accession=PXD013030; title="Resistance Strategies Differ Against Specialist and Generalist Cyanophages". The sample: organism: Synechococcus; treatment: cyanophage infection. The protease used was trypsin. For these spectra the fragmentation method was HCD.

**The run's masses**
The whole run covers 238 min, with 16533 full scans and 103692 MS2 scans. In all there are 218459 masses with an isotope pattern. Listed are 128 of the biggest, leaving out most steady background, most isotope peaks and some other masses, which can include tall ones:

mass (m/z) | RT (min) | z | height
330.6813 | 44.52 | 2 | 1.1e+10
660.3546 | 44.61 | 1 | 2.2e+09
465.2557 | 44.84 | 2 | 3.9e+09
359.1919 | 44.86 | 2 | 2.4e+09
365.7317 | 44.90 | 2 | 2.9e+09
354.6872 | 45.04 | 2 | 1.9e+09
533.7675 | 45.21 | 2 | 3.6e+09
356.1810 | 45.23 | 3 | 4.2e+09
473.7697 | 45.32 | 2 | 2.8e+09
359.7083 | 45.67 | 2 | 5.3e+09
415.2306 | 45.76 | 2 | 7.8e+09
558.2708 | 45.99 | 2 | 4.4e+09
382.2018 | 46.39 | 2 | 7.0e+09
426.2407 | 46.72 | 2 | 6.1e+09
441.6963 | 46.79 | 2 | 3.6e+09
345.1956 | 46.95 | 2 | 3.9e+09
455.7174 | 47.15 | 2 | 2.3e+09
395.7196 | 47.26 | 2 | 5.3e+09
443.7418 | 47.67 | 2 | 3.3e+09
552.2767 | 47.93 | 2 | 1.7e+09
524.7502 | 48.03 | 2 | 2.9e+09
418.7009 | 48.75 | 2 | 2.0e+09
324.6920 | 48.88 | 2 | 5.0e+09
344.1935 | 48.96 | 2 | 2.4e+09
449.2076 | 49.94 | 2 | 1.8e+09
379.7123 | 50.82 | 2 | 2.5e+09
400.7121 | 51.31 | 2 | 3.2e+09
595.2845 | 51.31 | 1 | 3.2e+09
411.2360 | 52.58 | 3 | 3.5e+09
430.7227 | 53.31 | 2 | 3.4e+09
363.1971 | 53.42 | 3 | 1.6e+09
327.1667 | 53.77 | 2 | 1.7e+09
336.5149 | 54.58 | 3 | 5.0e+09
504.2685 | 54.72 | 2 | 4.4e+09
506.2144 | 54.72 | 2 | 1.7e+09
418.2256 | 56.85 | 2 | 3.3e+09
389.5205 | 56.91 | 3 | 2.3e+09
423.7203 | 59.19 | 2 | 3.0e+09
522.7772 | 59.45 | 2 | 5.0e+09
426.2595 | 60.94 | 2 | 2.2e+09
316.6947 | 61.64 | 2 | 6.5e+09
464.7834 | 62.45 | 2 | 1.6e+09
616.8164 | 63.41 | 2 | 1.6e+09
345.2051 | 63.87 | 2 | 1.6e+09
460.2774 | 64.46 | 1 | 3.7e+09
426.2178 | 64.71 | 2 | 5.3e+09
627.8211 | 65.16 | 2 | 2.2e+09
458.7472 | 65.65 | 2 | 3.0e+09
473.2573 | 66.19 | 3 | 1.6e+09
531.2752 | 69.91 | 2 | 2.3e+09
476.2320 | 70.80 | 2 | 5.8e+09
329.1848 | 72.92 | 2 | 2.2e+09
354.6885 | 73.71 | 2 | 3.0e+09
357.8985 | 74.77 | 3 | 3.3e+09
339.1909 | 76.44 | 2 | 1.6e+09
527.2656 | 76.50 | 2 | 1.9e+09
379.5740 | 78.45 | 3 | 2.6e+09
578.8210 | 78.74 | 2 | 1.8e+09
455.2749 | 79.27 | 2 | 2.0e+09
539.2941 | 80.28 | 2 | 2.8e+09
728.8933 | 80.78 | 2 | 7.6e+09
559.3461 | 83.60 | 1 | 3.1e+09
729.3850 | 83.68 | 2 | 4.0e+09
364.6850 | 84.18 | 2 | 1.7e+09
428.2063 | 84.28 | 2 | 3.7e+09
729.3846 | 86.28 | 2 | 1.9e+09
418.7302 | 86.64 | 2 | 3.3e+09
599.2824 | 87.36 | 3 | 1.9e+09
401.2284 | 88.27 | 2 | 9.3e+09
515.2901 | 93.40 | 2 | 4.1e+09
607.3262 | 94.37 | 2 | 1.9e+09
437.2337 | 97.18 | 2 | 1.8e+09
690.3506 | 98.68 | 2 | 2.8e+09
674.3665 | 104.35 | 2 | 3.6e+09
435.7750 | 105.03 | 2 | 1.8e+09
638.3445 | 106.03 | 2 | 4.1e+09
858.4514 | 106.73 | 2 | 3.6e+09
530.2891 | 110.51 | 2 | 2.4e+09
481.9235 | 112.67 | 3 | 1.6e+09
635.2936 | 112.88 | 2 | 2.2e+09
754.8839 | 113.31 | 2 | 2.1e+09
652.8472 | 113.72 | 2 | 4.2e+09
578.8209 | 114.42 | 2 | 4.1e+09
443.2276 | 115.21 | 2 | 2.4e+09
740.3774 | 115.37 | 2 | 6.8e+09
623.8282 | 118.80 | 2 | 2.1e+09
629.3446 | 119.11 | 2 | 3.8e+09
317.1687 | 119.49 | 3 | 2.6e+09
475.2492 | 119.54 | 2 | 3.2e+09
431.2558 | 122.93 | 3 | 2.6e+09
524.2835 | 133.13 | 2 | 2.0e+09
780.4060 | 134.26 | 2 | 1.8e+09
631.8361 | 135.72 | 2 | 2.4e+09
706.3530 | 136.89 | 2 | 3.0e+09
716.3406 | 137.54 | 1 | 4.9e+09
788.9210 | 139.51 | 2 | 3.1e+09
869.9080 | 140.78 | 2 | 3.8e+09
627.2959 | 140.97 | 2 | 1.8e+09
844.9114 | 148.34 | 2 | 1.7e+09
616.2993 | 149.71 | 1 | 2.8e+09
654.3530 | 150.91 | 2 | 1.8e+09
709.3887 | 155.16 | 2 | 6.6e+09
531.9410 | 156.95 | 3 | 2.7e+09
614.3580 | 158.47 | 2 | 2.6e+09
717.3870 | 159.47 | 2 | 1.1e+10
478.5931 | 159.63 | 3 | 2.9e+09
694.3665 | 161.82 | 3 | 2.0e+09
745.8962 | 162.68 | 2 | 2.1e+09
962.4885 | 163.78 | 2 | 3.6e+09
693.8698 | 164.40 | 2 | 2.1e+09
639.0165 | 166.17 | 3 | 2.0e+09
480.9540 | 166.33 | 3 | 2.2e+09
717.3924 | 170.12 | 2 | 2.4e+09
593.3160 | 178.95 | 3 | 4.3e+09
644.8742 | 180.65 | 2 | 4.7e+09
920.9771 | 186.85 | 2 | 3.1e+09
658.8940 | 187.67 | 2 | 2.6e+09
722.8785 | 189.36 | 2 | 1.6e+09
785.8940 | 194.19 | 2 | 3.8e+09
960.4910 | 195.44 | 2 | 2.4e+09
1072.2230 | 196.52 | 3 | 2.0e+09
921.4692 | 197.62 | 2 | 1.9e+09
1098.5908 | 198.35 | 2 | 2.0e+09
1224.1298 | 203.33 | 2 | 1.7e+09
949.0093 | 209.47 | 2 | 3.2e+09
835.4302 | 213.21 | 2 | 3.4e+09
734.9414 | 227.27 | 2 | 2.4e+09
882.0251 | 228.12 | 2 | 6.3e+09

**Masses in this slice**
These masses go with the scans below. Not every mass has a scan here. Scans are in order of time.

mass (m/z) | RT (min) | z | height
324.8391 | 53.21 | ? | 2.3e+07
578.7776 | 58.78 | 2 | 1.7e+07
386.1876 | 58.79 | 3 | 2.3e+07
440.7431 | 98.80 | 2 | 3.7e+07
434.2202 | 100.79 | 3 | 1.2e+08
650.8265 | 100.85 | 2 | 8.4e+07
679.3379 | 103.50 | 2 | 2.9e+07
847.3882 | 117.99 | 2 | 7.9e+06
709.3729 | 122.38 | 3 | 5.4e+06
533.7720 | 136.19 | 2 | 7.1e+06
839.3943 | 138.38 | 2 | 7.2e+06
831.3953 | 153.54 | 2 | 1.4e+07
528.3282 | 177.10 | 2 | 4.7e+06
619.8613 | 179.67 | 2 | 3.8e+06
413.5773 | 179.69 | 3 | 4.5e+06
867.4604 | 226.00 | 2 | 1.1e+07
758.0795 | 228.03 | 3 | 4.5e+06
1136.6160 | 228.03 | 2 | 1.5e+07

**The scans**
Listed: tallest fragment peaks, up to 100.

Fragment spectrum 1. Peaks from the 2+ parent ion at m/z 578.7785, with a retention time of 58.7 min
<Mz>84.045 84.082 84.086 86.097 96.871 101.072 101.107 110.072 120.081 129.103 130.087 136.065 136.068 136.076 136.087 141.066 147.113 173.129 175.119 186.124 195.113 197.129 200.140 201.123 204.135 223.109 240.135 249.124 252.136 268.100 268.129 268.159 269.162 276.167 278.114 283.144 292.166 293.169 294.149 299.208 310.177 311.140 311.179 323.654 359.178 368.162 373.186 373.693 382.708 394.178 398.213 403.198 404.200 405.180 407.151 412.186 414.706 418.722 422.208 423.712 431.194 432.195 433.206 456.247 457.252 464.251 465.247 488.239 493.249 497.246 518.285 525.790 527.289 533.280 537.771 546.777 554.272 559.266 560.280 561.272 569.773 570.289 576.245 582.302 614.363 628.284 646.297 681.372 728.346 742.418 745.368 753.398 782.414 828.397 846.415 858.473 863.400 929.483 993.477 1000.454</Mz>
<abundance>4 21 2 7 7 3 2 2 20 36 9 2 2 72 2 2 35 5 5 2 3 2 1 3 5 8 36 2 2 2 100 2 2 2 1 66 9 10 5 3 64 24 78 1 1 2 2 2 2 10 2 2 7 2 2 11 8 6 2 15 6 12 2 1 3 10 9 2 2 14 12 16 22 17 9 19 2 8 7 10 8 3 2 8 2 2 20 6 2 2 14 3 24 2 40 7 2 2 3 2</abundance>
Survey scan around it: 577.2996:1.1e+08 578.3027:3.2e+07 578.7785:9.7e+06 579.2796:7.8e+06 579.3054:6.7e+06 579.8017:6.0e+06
First choice: YFTVSHQM[+15.9949]K
ID confidence: high, 99%
Runners-up: n/a
Peak labels: Y immonium at 136.076, a2 at 283.144, y7 at 846.415, y1-H2O at 129.103, y1 at 147.113, y7-CH4SO at 782.414, b2 at 311.140, K-NH3 immonium at 84.082, F immonium at 120.081, y5 at 646.297, prec-CH4SO 2+ at 546.777, y7 2+ at 423.712, y8 2+ at 497.246, y6 at 745.368, b3 at 412.186, b3-H2O at 394.178, y1-NH3 at 130.087, y8-CH4SO 2+ at 465.247, y5-CH4SO at 582.302, prec-H2O 2+ at 569.773, y4 at 559.266, y7-H2O 2+ at 414.706, y3-H2O at 404.200, y6-CH4SO at 681.372, y2 at 294.149, Q-NH3 immonium at 84.045, y8 at 993.477, Q immonium at 101.072, y7-H2O at 828.397, b7 at 863.400, y3-NH3 at 405.180, H immonium at 110.072, y8-H2O 2+ at 488.239, y8-CH4SO at 929.483, b4-H2O at 493.249, y3 at 422.208, K immonium at 101.107, y6 2+ at 373.186, y5-H2O at 628.284, y6-NH3 at 728.346, y5 2+ at 323.654

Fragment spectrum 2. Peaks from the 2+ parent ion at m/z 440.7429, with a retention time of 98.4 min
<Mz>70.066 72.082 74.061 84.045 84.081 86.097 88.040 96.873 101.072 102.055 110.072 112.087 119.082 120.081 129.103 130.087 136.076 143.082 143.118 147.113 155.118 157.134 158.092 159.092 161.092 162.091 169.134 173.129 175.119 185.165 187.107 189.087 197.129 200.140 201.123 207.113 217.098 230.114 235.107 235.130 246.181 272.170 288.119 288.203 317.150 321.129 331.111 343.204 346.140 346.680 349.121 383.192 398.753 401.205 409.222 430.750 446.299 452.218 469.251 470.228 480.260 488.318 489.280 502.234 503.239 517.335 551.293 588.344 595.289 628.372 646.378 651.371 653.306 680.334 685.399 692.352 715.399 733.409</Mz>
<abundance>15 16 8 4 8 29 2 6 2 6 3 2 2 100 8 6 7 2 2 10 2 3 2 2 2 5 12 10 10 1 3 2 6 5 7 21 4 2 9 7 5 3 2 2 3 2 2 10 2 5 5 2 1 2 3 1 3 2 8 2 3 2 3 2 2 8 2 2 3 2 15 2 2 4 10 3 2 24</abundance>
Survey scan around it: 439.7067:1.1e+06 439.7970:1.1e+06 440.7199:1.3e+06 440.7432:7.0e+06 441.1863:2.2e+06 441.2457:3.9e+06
First choice: FSEASLVK
ID confidence: high, 99%
Runners-up: n/a
Peak labels: F immonium at 120.081, L/I immonium at 86.097, y7 at 733.409, a2 at 207.113, V immonium at 72.082, y6 at 646.378, y1 at 147.113, internal-SL-CO at 173.129, b2 at 235.107, K-NH3 immonium at 84.081, y5 at 517.335, y1-H2O at 129.103, internal-SL at 201.123, E immonium at 102.055, y1-NH3 at 130.087, y2 at 246.181, E-H2O immonium at 84.045, b2-H2O at 217.098, y4 at 446.299, y7-H2O at 715.399, internal-EASL at 401.205, internal-SEA at 288.119, y6-H2O at 628.372, b3-H2O at 346.140

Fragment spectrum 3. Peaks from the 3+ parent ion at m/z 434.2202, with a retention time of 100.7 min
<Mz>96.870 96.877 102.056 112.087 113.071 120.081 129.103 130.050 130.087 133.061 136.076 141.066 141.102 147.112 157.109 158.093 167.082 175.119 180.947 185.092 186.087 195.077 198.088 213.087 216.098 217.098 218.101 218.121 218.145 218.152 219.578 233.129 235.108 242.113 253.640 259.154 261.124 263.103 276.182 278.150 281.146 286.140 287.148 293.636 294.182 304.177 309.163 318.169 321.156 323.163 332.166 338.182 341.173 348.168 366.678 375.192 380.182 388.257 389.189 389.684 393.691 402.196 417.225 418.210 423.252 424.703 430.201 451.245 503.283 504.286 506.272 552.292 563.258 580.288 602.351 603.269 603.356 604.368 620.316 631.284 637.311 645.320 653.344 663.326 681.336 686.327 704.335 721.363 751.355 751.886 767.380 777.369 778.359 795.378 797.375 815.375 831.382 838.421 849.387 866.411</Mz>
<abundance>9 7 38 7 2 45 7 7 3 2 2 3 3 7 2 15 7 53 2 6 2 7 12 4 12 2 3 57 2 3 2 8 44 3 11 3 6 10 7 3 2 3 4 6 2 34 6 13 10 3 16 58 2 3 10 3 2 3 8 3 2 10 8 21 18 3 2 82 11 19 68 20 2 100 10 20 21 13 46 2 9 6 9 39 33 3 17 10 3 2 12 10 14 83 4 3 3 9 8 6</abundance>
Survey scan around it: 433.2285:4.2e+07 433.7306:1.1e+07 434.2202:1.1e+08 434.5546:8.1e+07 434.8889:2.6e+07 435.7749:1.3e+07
First choice: RFFETNAPYR
ID confidence: high, 99%
Runners-up: n/a
Peak labels: b4 at 580.288, b6 at 795.378, b3 at 451.245, y4 at 506.272, y2 at 338.182, y3 2+ at 218.121, y1 at 175.119, y5 at 620.316, F immonium at 120.081, b5-H2O at 663.326, E immonium at 102.056, b2 at 304.177, b5 at 681.336, y3-NH3 at 418.210, a4 at 552.292, a3 at 423.252, y6-NH3 at 704.335, b5-H2O 2+ at 332.166, y1-NH3 at 158.093, b6-NH3 at 778.359, a6 at 767.380, internal-TN-H2O at 198.088, internal-TN at 216.098, y4 2+ at 253.640, b6-H2O at 777.369, y6 at 721.363, y2-NH3 at 321.156, a5 at 653.344, a7 at 838.421, b6-H2O 2+ at 389.189, internal-PY-CO at 233.129, b7-NH3 at 849.387, y3-H2O at 417.225, R-NH3 immonium at 112.087, a2 at 276.182, internal-PY at 261.124, b7 at 866.411, b2-NH3 at 287.148, b6-NH3 2+ at 389.684, b7-H2O 2+ at 424.703, y1-H2O at 157.109, internal-NA at 186.087, b5 2+ at 341.173, Y immonium at 136.076, b4-NH3 at 563.258

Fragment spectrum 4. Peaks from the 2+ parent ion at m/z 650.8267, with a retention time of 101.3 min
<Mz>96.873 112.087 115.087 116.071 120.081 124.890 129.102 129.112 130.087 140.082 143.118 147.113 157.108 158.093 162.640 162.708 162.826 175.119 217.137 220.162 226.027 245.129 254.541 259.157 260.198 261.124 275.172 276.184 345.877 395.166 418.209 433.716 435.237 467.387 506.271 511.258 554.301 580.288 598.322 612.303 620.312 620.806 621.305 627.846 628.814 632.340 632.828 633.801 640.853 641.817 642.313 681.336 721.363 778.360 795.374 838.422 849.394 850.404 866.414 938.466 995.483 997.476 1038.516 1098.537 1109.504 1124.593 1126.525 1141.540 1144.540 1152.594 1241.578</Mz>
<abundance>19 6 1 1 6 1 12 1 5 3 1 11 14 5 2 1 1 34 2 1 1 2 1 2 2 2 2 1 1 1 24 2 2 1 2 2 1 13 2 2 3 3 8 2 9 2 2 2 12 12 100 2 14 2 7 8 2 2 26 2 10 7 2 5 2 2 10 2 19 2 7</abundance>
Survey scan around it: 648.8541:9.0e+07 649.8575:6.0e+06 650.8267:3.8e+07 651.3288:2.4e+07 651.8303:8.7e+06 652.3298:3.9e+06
The same neutral mass as scan 3, in a different charge state. Recurring here: scan 3's b4, b5, b6, b7, y1, y4, y5 and y6.
First choice: RFFETNAPYR
ID confidence: high, 99%
Runners-up: n/a
Peak labels: prec-NH3 2+ at 642.313, y1 at 175.119, b7 at 866.414, y3-NH3 at 418.209, y9 at 1144.540, y6 at 721.363, y1-H2O at 157.108, b4 at 580.288, prec-H2O 2+ at 641.817, b9 at 1126.525, a7 at 838.422, y8 at 997.476, b6 at 795.374, R-NH3 immonium at 112.087, F immonium at 120.081, y1-NH3 at 158.093, a9 at 1098.537, y5 at 620.312, y4 at 506.271, y7 at 850.404, b9-NH3 at 1109.504, b7-NH3 at 849.394, internal-PY at 261.124, b7 2+ at 433.716, b5 at 681.336, b6-NH3 at 778.360, y3 at 435.237, a2 at 276.184, a1 at 129.112

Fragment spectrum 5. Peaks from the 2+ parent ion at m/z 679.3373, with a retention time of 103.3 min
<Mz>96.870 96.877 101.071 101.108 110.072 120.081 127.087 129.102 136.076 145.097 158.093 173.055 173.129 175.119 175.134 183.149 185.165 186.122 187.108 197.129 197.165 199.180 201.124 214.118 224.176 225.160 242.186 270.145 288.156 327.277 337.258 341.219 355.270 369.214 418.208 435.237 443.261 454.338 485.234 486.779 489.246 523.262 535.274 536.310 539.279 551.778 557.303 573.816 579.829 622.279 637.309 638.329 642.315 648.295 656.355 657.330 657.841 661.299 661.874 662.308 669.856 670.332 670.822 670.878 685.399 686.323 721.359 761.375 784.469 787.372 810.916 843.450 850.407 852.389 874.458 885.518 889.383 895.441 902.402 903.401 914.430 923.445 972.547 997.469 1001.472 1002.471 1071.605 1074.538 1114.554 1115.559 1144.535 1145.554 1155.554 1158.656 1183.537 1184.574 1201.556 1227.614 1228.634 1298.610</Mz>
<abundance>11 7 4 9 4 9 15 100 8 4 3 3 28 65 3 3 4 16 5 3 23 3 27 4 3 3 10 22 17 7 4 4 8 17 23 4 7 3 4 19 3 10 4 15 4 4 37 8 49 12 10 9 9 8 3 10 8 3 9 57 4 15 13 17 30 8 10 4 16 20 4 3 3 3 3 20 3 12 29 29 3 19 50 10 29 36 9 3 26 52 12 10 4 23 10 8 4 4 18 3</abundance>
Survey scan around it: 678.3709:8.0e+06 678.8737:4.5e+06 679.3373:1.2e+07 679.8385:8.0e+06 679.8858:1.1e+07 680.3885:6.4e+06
First choice: [+57.0215]-RFFETNAPYR
ID confidence: low, 45%
Runners-up: anything else (low, 55%)
Peak labels: y1 at 175.119, b8-H2O at 1002.471, y3-NH3 at 418.208, b7 at 923.445, prec-H2O 2+ at 670.332, prec-NH3 2+ at 670.822, a7 at 895.441, y9 at 1144.535, b4 at 637.309, y8 at 997.469, y6 at 721.359, b9 at 1183.537, F immonium at 120.081, Y immonium at 136.076, a9 at 1155.554, y3 at 435.237, y4-NH3 at 489.246, b6 at 852.389, y7 at 850.407, y1-NH3 at 158.093

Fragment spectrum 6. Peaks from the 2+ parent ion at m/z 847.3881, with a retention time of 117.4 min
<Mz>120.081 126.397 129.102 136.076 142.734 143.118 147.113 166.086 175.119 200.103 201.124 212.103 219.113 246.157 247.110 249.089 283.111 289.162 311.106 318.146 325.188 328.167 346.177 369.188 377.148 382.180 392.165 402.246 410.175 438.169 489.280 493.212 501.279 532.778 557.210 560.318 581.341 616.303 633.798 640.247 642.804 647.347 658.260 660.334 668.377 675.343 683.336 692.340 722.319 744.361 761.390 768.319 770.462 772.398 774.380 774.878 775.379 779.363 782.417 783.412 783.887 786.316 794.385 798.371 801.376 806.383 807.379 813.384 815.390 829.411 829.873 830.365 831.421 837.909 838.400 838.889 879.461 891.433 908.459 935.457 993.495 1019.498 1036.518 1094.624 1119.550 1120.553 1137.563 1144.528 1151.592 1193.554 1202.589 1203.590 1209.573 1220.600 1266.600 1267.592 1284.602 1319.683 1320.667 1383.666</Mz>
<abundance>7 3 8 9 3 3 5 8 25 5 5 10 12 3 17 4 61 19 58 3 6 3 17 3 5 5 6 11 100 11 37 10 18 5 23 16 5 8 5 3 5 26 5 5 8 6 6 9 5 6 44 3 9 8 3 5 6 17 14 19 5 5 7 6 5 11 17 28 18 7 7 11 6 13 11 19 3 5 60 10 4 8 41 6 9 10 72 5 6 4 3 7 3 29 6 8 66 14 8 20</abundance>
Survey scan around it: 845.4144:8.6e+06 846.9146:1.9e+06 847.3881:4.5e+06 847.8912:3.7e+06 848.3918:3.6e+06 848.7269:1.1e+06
First choice: M[+15.9949]YVM[+15.9949]TQFNSASLNR
ID confidence: high, 99%
Runners-up: n/a
Peak labels: b3 at 410.175, y10 at 1137.563, y11 at 1284.602, a2 at 283.111, y8 at 908.459, b2 at 311.106, y7 at 761.390, y9 at 1036.518, y4 at 489.280, y11-CH4SO at 1220.600, y6 at 647.347, y1 at 175.119, b4 at 557.210, y12 at 1383.666, y2 at 289.162, prec-CH4SO 2+ at 815.390, b3-CH4SO at 346.177, b2-CH4SO at 247.110, y5 at 560.318, y3 at 402.246, y10-H2O iso1 at 1120.553, b4-CH4SO at 493.212, y10-H2O at 1119.550, Y immonium at 136.076, y12 2+ at 692.340, y9-NH3 at 1019.498, y11-H2O iso1 at 1267.592, F immonium at 120.081, y7-NH3 at 744.361, y12-H2O 2+ at 683.336, y11-H2O at 1266.600, b3-H2O at 392.165, y12-CH4SO 2+ at 660.334, y11-H2O 2+ at 633.798, b6-CH4SO at 722.319, b5 at 658.260, b6 at 786.316, internal-M[+15.9949]TQ at 377.148, y11 2+ at 642.804, a3 at 382.180, y8-NH3 at 891.433, internal-SL at 201.124, internal-M[+15.9949]T at 249.089, b5-H2O at 640.247

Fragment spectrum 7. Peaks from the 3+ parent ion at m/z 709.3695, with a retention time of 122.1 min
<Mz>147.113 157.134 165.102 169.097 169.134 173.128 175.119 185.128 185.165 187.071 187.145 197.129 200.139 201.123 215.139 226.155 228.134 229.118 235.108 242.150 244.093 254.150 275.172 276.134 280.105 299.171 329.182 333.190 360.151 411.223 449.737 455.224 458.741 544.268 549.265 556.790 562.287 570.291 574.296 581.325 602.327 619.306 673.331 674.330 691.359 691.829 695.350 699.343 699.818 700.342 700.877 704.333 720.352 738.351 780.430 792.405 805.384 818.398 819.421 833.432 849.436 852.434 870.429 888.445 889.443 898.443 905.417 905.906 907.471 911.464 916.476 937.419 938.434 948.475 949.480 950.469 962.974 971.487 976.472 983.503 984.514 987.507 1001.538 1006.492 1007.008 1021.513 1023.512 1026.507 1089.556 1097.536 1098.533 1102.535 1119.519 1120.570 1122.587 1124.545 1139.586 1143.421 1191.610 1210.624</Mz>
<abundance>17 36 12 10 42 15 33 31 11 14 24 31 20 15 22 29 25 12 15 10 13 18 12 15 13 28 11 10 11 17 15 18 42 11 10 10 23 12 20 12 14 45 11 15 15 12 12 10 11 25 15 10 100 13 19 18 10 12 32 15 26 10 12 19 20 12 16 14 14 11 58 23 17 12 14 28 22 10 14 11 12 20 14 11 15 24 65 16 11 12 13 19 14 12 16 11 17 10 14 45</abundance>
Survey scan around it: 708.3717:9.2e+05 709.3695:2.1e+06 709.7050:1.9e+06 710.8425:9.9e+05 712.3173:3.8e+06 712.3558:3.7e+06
First choice: LAQQGIHYLDAPVTGGTEGAK
ID confidence: high, 99%
Runners-up: n/a
Peak labels: y8 at 720.352, y10 at 916.476, b11 at 1210.624, y7 at 619.306, y10 2+ at 458.741, a2 at 157.134, y9 at 819.421, b2 at 185.128, internal-QGI at 299.171, y6 at 562.287, y19-NH3 2+ at 962.974, y11 at 987.507, y2-H2O at 200.139, y12 at 1102.535, y1 at 147.113, b10 at 1139.586, y20 2+ at 1007.008, y2-NH3 at 201.123, y10-H2O 2+ at 449.737, b10 2+ at 570.291, y3 at 275.172, y6-H2O at 544.268, y19 2+ at 971.487

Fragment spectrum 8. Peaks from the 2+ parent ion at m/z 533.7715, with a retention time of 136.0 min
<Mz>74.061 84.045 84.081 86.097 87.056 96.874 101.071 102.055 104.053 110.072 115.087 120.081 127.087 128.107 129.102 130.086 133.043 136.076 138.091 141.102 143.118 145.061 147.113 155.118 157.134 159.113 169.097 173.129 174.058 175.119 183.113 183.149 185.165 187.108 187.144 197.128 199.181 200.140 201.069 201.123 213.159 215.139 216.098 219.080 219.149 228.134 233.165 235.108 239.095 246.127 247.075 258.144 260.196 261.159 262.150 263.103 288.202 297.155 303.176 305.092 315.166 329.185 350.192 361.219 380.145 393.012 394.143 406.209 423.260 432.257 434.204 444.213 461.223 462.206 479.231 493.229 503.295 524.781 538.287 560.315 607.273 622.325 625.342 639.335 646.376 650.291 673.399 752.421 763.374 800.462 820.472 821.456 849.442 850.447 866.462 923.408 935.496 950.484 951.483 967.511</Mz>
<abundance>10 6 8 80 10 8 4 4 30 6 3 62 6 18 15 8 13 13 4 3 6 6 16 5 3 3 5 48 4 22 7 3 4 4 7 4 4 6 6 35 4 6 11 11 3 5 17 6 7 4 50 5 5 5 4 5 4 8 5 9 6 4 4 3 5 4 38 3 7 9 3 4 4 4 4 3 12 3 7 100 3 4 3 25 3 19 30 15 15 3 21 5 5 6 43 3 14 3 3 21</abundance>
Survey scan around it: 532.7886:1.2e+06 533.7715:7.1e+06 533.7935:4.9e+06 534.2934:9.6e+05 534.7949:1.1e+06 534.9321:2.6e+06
First choice: MDFIGAASVR
ID confidence: high, 99%
Runners-up: n/a
Peak labels: y6 at 560.315, L/I immonium at 86.097, F immonium at 120.081, b2 at 247.075, b3 at 394.143, y7 at 673.399, M immonium at 104.053, y1 at 175.119, y8 at 820.472, internal-FI-CO at 233.165, y9 at 935.496, y5 at 503.295, a2 at 219.080, y4 at 432.257, internal-DF-CO at 235.108, internal-SV-H2O at 169.097, internal-ASV at 258.144, internal-FI at 261.159, internal-DF at 263.103, internal-AASV at 329.185, internal-SV at 187.108, y3 at 361.219, internal-SV-CO at 159.113

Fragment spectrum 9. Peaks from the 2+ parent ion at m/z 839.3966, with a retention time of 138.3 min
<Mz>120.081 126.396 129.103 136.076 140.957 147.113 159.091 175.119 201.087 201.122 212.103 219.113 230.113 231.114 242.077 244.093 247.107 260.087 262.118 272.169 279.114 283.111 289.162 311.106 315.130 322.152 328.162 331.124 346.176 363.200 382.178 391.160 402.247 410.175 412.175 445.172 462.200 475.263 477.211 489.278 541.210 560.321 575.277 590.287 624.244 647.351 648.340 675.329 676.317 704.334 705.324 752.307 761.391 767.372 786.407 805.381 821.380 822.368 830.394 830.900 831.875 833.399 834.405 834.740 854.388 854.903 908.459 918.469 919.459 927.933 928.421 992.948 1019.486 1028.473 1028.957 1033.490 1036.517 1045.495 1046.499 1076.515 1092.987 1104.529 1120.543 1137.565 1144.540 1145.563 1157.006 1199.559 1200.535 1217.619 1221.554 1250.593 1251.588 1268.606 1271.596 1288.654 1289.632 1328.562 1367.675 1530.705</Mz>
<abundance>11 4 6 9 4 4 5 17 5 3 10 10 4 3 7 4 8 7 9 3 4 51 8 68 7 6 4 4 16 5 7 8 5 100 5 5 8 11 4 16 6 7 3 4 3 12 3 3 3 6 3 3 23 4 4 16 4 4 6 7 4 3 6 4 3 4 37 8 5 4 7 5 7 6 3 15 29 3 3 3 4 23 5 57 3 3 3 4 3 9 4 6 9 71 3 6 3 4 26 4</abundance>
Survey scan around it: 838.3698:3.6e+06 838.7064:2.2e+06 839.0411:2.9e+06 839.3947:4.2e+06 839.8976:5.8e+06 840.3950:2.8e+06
Relative to scan 6, the neutral mass is about 15.98 Da lighter. Shared peaks include scan 6's y3, y4, y5, y6, y7, y8, y9 and y10. Shifted by that mass: scan 6's y11 to 1268.606, y12 to 1367.675.
First choice: M[+15.9949]YVMTQFNSASLNR
ID confidence: fairly high, 90%
Runners-up: n/a
Peak labels: b3 at 410.175, y11 at 1268.606, b2 at 311.106, y10 at 1137.565, a2 at 283.111, y8 at 908.459, y9 at 1036.517, y12 at 1367.675, y7 at 761.391, y1 at 175.119, b3-CH4SO at 346.176, y4 at 489.278, y6 at 647.351, F immonium at 120.081, internal-TQ-H2O at 212.103, Y immonium at 136.076, internal-FN at 262.118, y11-NH3 at 1251.588, b2-CH4SO at 247.107, y2 at 289.162, y9-NH3 at 1019.486, y5 at 560.321, a3 at 382.178, b4 at 541.210, y11-H2O at 1250.593, y3 at 402.247, y10-NH3 at 1120.543, internal-TQ at 230.113, internal-QFNS at 477.211, y12-H2O 2+ at 675.329, internal-SL at 201.122, internal-VM at 231.114, b6-H2O at 752.307

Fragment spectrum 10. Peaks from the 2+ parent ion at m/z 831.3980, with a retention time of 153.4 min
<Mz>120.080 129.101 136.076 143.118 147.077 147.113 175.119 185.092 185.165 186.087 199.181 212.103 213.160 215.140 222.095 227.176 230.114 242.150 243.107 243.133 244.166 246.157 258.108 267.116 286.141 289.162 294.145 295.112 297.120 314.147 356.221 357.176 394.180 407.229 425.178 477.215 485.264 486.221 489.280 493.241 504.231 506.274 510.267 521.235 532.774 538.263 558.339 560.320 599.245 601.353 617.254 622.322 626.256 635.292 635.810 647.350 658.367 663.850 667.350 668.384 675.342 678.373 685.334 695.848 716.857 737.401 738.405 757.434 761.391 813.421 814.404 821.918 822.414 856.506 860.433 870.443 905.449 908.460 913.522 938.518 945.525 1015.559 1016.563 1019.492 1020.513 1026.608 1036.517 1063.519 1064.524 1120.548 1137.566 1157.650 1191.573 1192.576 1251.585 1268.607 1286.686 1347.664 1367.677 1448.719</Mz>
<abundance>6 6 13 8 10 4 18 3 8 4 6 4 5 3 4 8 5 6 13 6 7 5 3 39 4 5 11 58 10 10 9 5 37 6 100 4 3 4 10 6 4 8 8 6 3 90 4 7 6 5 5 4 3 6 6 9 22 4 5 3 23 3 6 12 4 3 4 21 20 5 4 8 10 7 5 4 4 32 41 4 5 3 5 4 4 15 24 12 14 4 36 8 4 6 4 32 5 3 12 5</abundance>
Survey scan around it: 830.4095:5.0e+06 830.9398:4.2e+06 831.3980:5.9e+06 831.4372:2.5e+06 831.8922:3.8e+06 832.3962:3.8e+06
Against scan 9, the neutral mass is about 16.00 Da lighter. The peaks in common include scan 9's y5, y6, y7, y8, y9, y10, y11 and y12. Shifted by that mass: scan 9's b2 to 295.112, b3 to 394.180.
First choice: MYVMTQFNSASLNR
ID confidence: high, 99%
Runners-up: n/a
Peak labels: b2 at 295.112, a2 at 267.116, b3 at 394.180, y10 at 1137.566, y11 at 1268.607, y8 at 908.460, y9 at 1036.517, y12-H2O 2+ at 675.342, y7 at 761.391, y1 at 175.119, Y immonium at 136.076, y12 at 1367.677, y4 at 489.280, y6 at 647.350, y5 at 560.320, F immonium at 120.080, y2 at 289.162, y11-NH3 at 1251.585, y10-NH3 at 1120.548, y9-NH3 at 1019.492
Likely also present: LLELQGTAEQAPFSR (2+), giving b2 at 227.176, b3 at 356.221, y4 at 506.274, y8 at 905.449, y10 at 1063.519, y11 at 1191.573

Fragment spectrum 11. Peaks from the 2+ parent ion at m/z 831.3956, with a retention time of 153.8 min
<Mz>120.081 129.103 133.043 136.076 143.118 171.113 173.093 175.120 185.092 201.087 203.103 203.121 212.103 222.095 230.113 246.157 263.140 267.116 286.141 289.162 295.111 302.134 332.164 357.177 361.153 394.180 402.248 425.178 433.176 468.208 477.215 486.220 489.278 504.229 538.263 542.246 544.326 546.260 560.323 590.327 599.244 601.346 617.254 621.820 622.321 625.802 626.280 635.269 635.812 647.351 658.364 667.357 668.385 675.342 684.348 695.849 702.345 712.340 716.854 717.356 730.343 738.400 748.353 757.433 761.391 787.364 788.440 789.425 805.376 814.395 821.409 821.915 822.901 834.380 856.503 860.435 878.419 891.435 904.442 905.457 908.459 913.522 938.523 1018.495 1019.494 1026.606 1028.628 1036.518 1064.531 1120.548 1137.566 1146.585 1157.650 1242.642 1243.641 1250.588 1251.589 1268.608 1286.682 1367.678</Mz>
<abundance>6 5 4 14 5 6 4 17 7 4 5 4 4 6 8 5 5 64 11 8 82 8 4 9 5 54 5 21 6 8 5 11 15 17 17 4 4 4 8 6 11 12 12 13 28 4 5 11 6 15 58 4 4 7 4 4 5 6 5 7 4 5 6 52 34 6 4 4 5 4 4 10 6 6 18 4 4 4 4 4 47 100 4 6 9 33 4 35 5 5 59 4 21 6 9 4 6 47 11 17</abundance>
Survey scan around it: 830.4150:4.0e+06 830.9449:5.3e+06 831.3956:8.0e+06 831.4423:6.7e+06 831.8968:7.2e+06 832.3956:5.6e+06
Same precursor as scan 10 and at about the same time. Shared peaks include scan 10's y4, y6, y7, y8, y9, y10, y11 and y12.
First choice: MYVMTQFNSASLNR
ID confidence: high, 99%
Runners-up: n/a
Peak labels: b2 at 295.111, a2 at 267.116, y10 at 1137.566, b3 at 394.180, y11 at 1268.608, y8 at 908.459, y9 at 1036.518, y7 at 761.391, y12 at 1367.678, y1 at 175.120, y4 at 489.278, y6 at 647.351, Y immonium at 136.076, y9-NH3 at 1019.494, internal-TQ at 230.113, y2 at 289.162, y12-H2O 2+ at 675.342, F immonium at 120.081, y11-NH3 at 1251.589, y3 at 402.248, y10-NH3 at 1120.548, internal-YV at 263.140, internal-MTQ at 361.153, y12 2+ at 684.348, internal-VMT at 332.164, internal-TQ-H2O at 212.103, y8-NH3 at 891.435, y11-H2O at 1250.588, y11-H2O 2+ at 625.802

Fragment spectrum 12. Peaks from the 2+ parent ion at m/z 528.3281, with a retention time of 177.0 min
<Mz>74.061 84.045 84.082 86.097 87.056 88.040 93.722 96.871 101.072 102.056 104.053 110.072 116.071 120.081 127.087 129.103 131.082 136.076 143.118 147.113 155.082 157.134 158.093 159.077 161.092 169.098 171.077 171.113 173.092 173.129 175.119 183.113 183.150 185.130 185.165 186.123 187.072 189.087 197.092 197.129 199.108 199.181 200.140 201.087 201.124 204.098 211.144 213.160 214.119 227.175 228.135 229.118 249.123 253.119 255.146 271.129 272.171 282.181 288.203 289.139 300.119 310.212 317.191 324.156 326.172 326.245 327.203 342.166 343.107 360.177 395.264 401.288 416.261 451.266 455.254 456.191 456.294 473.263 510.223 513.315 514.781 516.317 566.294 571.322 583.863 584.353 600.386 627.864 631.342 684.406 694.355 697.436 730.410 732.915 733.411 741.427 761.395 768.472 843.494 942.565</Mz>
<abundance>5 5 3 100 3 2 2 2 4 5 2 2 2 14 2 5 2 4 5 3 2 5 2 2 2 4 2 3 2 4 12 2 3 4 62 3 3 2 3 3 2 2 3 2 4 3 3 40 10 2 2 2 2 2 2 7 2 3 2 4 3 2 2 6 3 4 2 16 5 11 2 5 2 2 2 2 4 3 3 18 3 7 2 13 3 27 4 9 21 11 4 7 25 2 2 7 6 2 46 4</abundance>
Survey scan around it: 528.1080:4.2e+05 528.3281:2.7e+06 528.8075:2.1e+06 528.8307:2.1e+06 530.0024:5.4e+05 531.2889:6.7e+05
First choice: LVIVDDLIR
ID confidence: high, 99%
Runners-up: n/a
Peak labels: L/I immonium at 86.097, a2 at 185.165, y7 at 843.494, b2 at 213.160, y6 at 730.410, y5 at 631.342, y1 at 175.119, y4 at 516.317, y3 at 401.288, internal-DL-CO at 201.124, b3 at 326.245, y8 at 942.565, y2 at 288.203, internal-DL at 229.118, internal-LI at 227.175, internal-LI-CO at 199.181, y1-NH3 at 158.093, D immonium at 88.040

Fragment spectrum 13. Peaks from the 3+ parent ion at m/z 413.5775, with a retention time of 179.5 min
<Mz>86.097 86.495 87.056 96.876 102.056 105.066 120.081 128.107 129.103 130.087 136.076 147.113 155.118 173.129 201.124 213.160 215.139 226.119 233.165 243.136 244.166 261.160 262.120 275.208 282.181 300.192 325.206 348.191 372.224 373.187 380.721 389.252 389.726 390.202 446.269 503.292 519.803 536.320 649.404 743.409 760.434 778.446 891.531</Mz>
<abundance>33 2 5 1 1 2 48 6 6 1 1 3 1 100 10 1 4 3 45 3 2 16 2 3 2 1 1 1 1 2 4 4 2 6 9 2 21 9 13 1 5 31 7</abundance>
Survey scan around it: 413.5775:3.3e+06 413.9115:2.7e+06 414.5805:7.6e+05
First choice: SIFLELFNKK
ID confidence: high, 99%
Runners-up: n/a
Peak labels: a2 at 173.129, F immonium at 120.081, internal-IF-CO at 233.165, L/I immonium at 86.097, y6 at 778.446, y8 2+ at 519.803, internal-IF at 261.160, y5 at 649.404, b2 at 201.124, y4 at 536.320, y7 2+ at 446.269, y7 at 891.531, internal-FLE at 390.202, y1-H2O at 129.103, N immonium at 87.056, y6-H2O at 760.434, y3 at 389.252, internal-LE-CO at 215.139, y6-H2O 2+ at 380.721, internal-LE at 243.136, y1 at 147.113, y2 at 275.208, y6 2+ at 389.726, internal-FN at 262.120, y1-NH3 at 130.087, E immonium at 102.056, b3 at 348.191, y5 2+ at 325.206, y3-NH3 at 372.224

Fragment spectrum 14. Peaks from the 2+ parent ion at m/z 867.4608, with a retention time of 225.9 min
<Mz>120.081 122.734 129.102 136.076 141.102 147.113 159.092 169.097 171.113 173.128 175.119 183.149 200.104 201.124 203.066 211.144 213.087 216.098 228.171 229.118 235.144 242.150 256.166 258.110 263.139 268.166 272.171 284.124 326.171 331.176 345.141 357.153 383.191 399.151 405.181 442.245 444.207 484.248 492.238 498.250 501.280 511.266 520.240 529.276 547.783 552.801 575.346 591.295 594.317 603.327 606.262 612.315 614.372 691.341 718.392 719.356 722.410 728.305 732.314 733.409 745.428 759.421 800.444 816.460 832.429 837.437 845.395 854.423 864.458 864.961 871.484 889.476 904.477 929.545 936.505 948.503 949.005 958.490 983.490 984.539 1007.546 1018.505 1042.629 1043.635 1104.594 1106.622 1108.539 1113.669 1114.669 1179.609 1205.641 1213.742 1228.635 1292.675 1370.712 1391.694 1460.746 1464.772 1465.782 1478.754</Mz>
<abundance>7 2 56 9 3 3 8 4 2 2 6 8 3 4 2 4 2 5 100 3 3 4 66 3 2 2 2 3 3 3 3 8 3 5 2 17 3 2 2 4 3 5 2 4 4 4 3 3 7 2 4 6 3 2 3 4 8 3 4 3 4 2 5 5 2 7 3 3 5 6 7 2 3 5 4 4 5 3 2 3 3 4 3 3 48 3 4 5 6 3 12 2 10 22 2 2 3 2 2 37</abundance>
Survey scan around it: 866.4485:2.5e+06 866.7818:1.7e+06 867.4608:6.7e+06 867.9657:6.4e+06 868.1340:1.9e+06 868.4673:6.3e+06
First choice: [+57.0215]-VVWSTPAVDFSDLLK
ID confidence: medium, 65%
Runners-up: anything else (very low, 35%)
Peak labels: a2 at 228.171, b2 at 256.166, a1 at 129.102, y10 at 1104.594, y13 at 1478.754, y12 at 1292.675, b3 at 442.245, y11 at 1205.641, W immonium at 159.092, y6 at 722.410, y11-H2O 2+ at 594.317, y7 at 837.437, F immonium at 120.081, b5-H2O at 612.315, b4-H2O at 511.266, b4 at 529.276, y8 at 936.505, internal-PA at 169.097, internal-DL-CO at 201.124, y10 2+ at 552.801, y1 at 147.113, internal-PAVD at 383.191, y5 at 575.346, internal-PA-CO at 141.102, a4 at 501.280, internal-DL at 229.118, y9 at 1007.546, y13-H2O at 1460.746, y11 2+ at 603.327, internal-SD at 203.066, internal-AV at 171.113, internal-PAV at 268.166

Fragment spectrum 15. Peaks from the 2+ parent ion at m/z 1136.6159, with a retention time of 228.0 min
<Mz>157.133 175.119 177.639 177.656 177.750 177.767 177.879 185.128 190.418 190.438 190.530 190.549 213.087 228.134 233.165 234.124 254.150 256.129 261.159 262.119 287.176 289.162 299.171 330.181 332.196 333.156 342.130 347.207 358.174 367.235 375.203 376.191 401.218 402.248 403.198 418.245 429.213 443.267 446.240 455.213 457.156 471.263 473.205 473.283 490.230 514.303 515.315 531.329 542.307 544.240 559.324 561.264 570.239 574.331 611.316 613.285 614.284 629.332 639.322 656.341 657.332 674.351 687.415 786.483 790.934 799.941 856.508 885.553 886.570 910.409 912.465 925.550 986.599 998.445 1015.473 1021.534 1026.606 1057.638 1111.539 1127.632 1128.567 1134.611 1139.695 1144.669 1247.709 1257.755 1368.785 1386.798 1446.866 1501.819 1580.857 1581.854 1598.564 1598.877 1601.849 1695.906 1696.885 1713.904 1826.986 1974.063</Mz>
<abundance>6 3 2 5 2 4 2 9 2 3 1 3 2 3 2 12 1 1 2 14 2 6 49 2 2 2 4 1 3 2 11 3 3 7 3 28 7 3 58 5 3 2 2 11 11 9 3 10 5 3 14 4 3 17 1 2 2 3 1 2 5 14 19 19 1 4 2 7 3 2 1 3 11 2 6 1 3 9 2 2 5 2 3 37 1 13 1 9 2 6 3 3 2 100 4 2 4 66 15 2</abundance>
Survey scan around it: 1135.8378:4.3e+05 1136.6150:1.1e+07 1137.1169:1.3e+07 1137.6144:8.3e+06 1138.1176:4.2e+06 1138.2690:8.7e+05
First choice: ALNFIDPDEISATVVLTALNR
ID confidence: high, 99%
Runners-up: n/a
Peak labels: y15 at 1598.877, y16 at 1713.904, b4 at 446.240, b3 at 299.171, y11 at 1144.669, a4 at 418.245, y6 at 687.415, y7 at 786.483, y5 at 574.331, y17 at 1826.986, b5 at 559.324, b6 at 674.351, internal-NF at 262.119, y12 at 1257.755, internal-NF-CO at 234.124, y4 at 473.283, y9 at 986.599, internal-LNF at 375.203, internal-NFID at 490.230, a5 at 531.329, b2 at 185.128, y10 at 1057.638, y13 at 1386.798, y8 at 885.553, b4-NH3 at 429.213, y3 at 402.248, y14 at 1501.819, y2 at 289.162, a2 at 157.133, b9 at 1015.473, internal-PDEI at 455.213, b10 at 1128.567, y15 2+ at 799.941, y16-NH3 at 1696.885, internal-PDE at 342.130, internal-LN at 228.134, y1 at 175.119, internal-DPDE at 457.156, y15-NH3 at 1581.854, y15-H2O at 1580.857, b6-H2O at 656.341, y16-H2O at 1695.906, y11-NH3 at 1127.632, b9-NH3 at 998.445, y18 at 1974.063, internal-FI-CO at 233.165, b10-NH3 at 1111.539, internal-FI at 261.159, internal-PDEISA at 613.285, internal-DP at 213.087, y15-H2O 2+ at 790.934, y13-H2O at 1368.785

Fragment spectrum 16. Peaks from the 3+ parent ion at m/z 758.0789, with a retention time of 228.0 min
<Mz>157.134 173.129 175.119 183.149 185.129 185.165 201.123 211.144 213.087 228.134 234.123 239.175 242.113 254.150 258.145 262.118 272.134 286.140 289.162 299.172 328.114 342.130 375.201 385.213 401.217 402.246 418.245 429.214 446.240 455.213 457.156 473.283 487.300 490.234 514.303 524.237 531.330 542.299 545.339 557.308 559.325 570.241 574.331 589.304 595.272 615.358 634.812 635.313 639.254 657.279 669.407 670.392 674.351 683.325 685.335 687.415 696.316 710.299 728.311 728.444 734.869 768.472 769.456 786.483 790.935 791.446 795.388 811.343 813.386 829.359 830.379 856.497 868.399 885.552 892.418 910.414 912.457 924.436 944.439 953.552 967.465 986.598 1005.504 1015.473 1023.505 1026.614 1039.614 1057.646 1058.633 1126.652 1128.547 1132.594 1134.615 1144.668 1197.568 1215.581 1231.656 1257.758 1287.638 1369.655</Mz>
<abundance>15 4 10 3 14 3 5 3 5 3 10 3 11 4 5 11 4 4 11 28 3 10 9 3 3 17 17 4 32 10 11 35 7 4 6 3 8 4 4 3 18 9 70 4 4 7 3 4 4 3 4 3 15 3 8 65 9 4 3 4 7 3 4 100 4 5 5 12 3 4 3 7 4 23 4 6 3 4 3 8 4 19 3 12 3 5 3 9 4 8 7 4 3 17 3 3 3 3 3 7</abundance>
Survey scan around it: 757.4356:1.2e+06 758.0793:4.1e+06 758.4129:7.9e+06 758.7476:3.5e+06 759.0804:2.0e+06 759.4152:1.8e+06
The same neutral mass as scan 15, in a different charge state and at about the same time. Recurring here: that scan's y5, y6, y7, y8, y9, y10, y11 and y12.
First choice: ALNFIDPDEISATVVLTALNR
ID confidence: high, 99%
Runners-up: n/a
Peak labels: y7 at 786.483, y5 at 574.331, y6 at 687.415, y4 at 473.283, b4 at 446.240, b3 at 299.172, y8 at 885.552, y9 at 986.598, b5 at 559.325, y3 at 402.246, y11 at 1144.668, a4 at 418.245, a2 at 157.134, b6 at 674.351, b2 at 185.129, b9 at 1015.473, internal-NF at 262.118, internal-DPDE at 457.156, y2 at 289.162, internal-NF-CO at 234.123, y1 at 175.119, internal-PDE at 342.130, internal-PDEI at 455.213, y10 at 1057.646, internal-LNF at 375.201, a5 at 531.330, y11-H2O at 1126.652, b10 at 1128.547, b13-H2O at 1369.655, internal-DP at 213.087, internal-IS at 201.123, internal-IS-CO at 173.129, b5-NH3 at 542.299, b4-NH3 at 429.214, y7-NH3 at 769.456, y6-H2O at 669.407, y15-H2O 2+ at 790.935, y2-NH3 at 272.134, internal-LN at 228.134, y7-H2O at 768.472, y12 at 1257.758, y5-NH3 at 557.308, y6-NH3 at 670.392, b11 at 1215.581, internal-DPD at 328.114

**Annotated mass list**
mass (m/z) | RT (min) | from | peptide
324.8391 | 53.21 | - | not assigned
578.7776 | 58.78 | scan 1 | YFTVSHQM[+15.9949]K
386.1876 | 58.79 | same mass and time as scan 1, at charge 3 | YFTVSHQM[+15.9949]K
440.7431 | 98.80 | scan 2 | FSEASLVK
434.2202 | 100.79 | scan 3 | RFFETNAPYR
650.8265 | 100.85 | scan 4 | RFFETNAPYR
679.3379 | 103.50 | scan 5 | [+57.0215]-RFFETNAPYR (only a guess)
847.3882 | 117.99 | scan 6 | M[+15.9949]YVM[+15.9949]TQFNSASLNR
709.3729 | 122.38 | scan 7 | LAQQGIHYLDAPVTGGTEGAK
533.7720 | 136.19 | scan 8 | MDFIGAASVR
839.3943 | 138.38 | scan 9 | M[+15.9949]YVMTQFNSASLNR
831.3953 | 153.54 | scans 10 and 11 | MYVMTQFNSASLNR
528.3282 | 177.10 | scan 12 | LVIVDDLIR
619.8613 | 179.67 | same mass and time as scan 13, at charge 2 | SIFLELFNKK
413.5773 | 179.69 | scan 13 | SIFLELFNKK
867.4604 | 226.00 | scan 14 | [+57.0215]-VVWSTPAVDFSDLLK (uncertain)
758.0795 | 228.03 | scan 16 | ALNFIDPDEISATVVLTALNR
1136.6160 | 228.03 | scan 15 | ALNFIDPDEISATVVLTALNR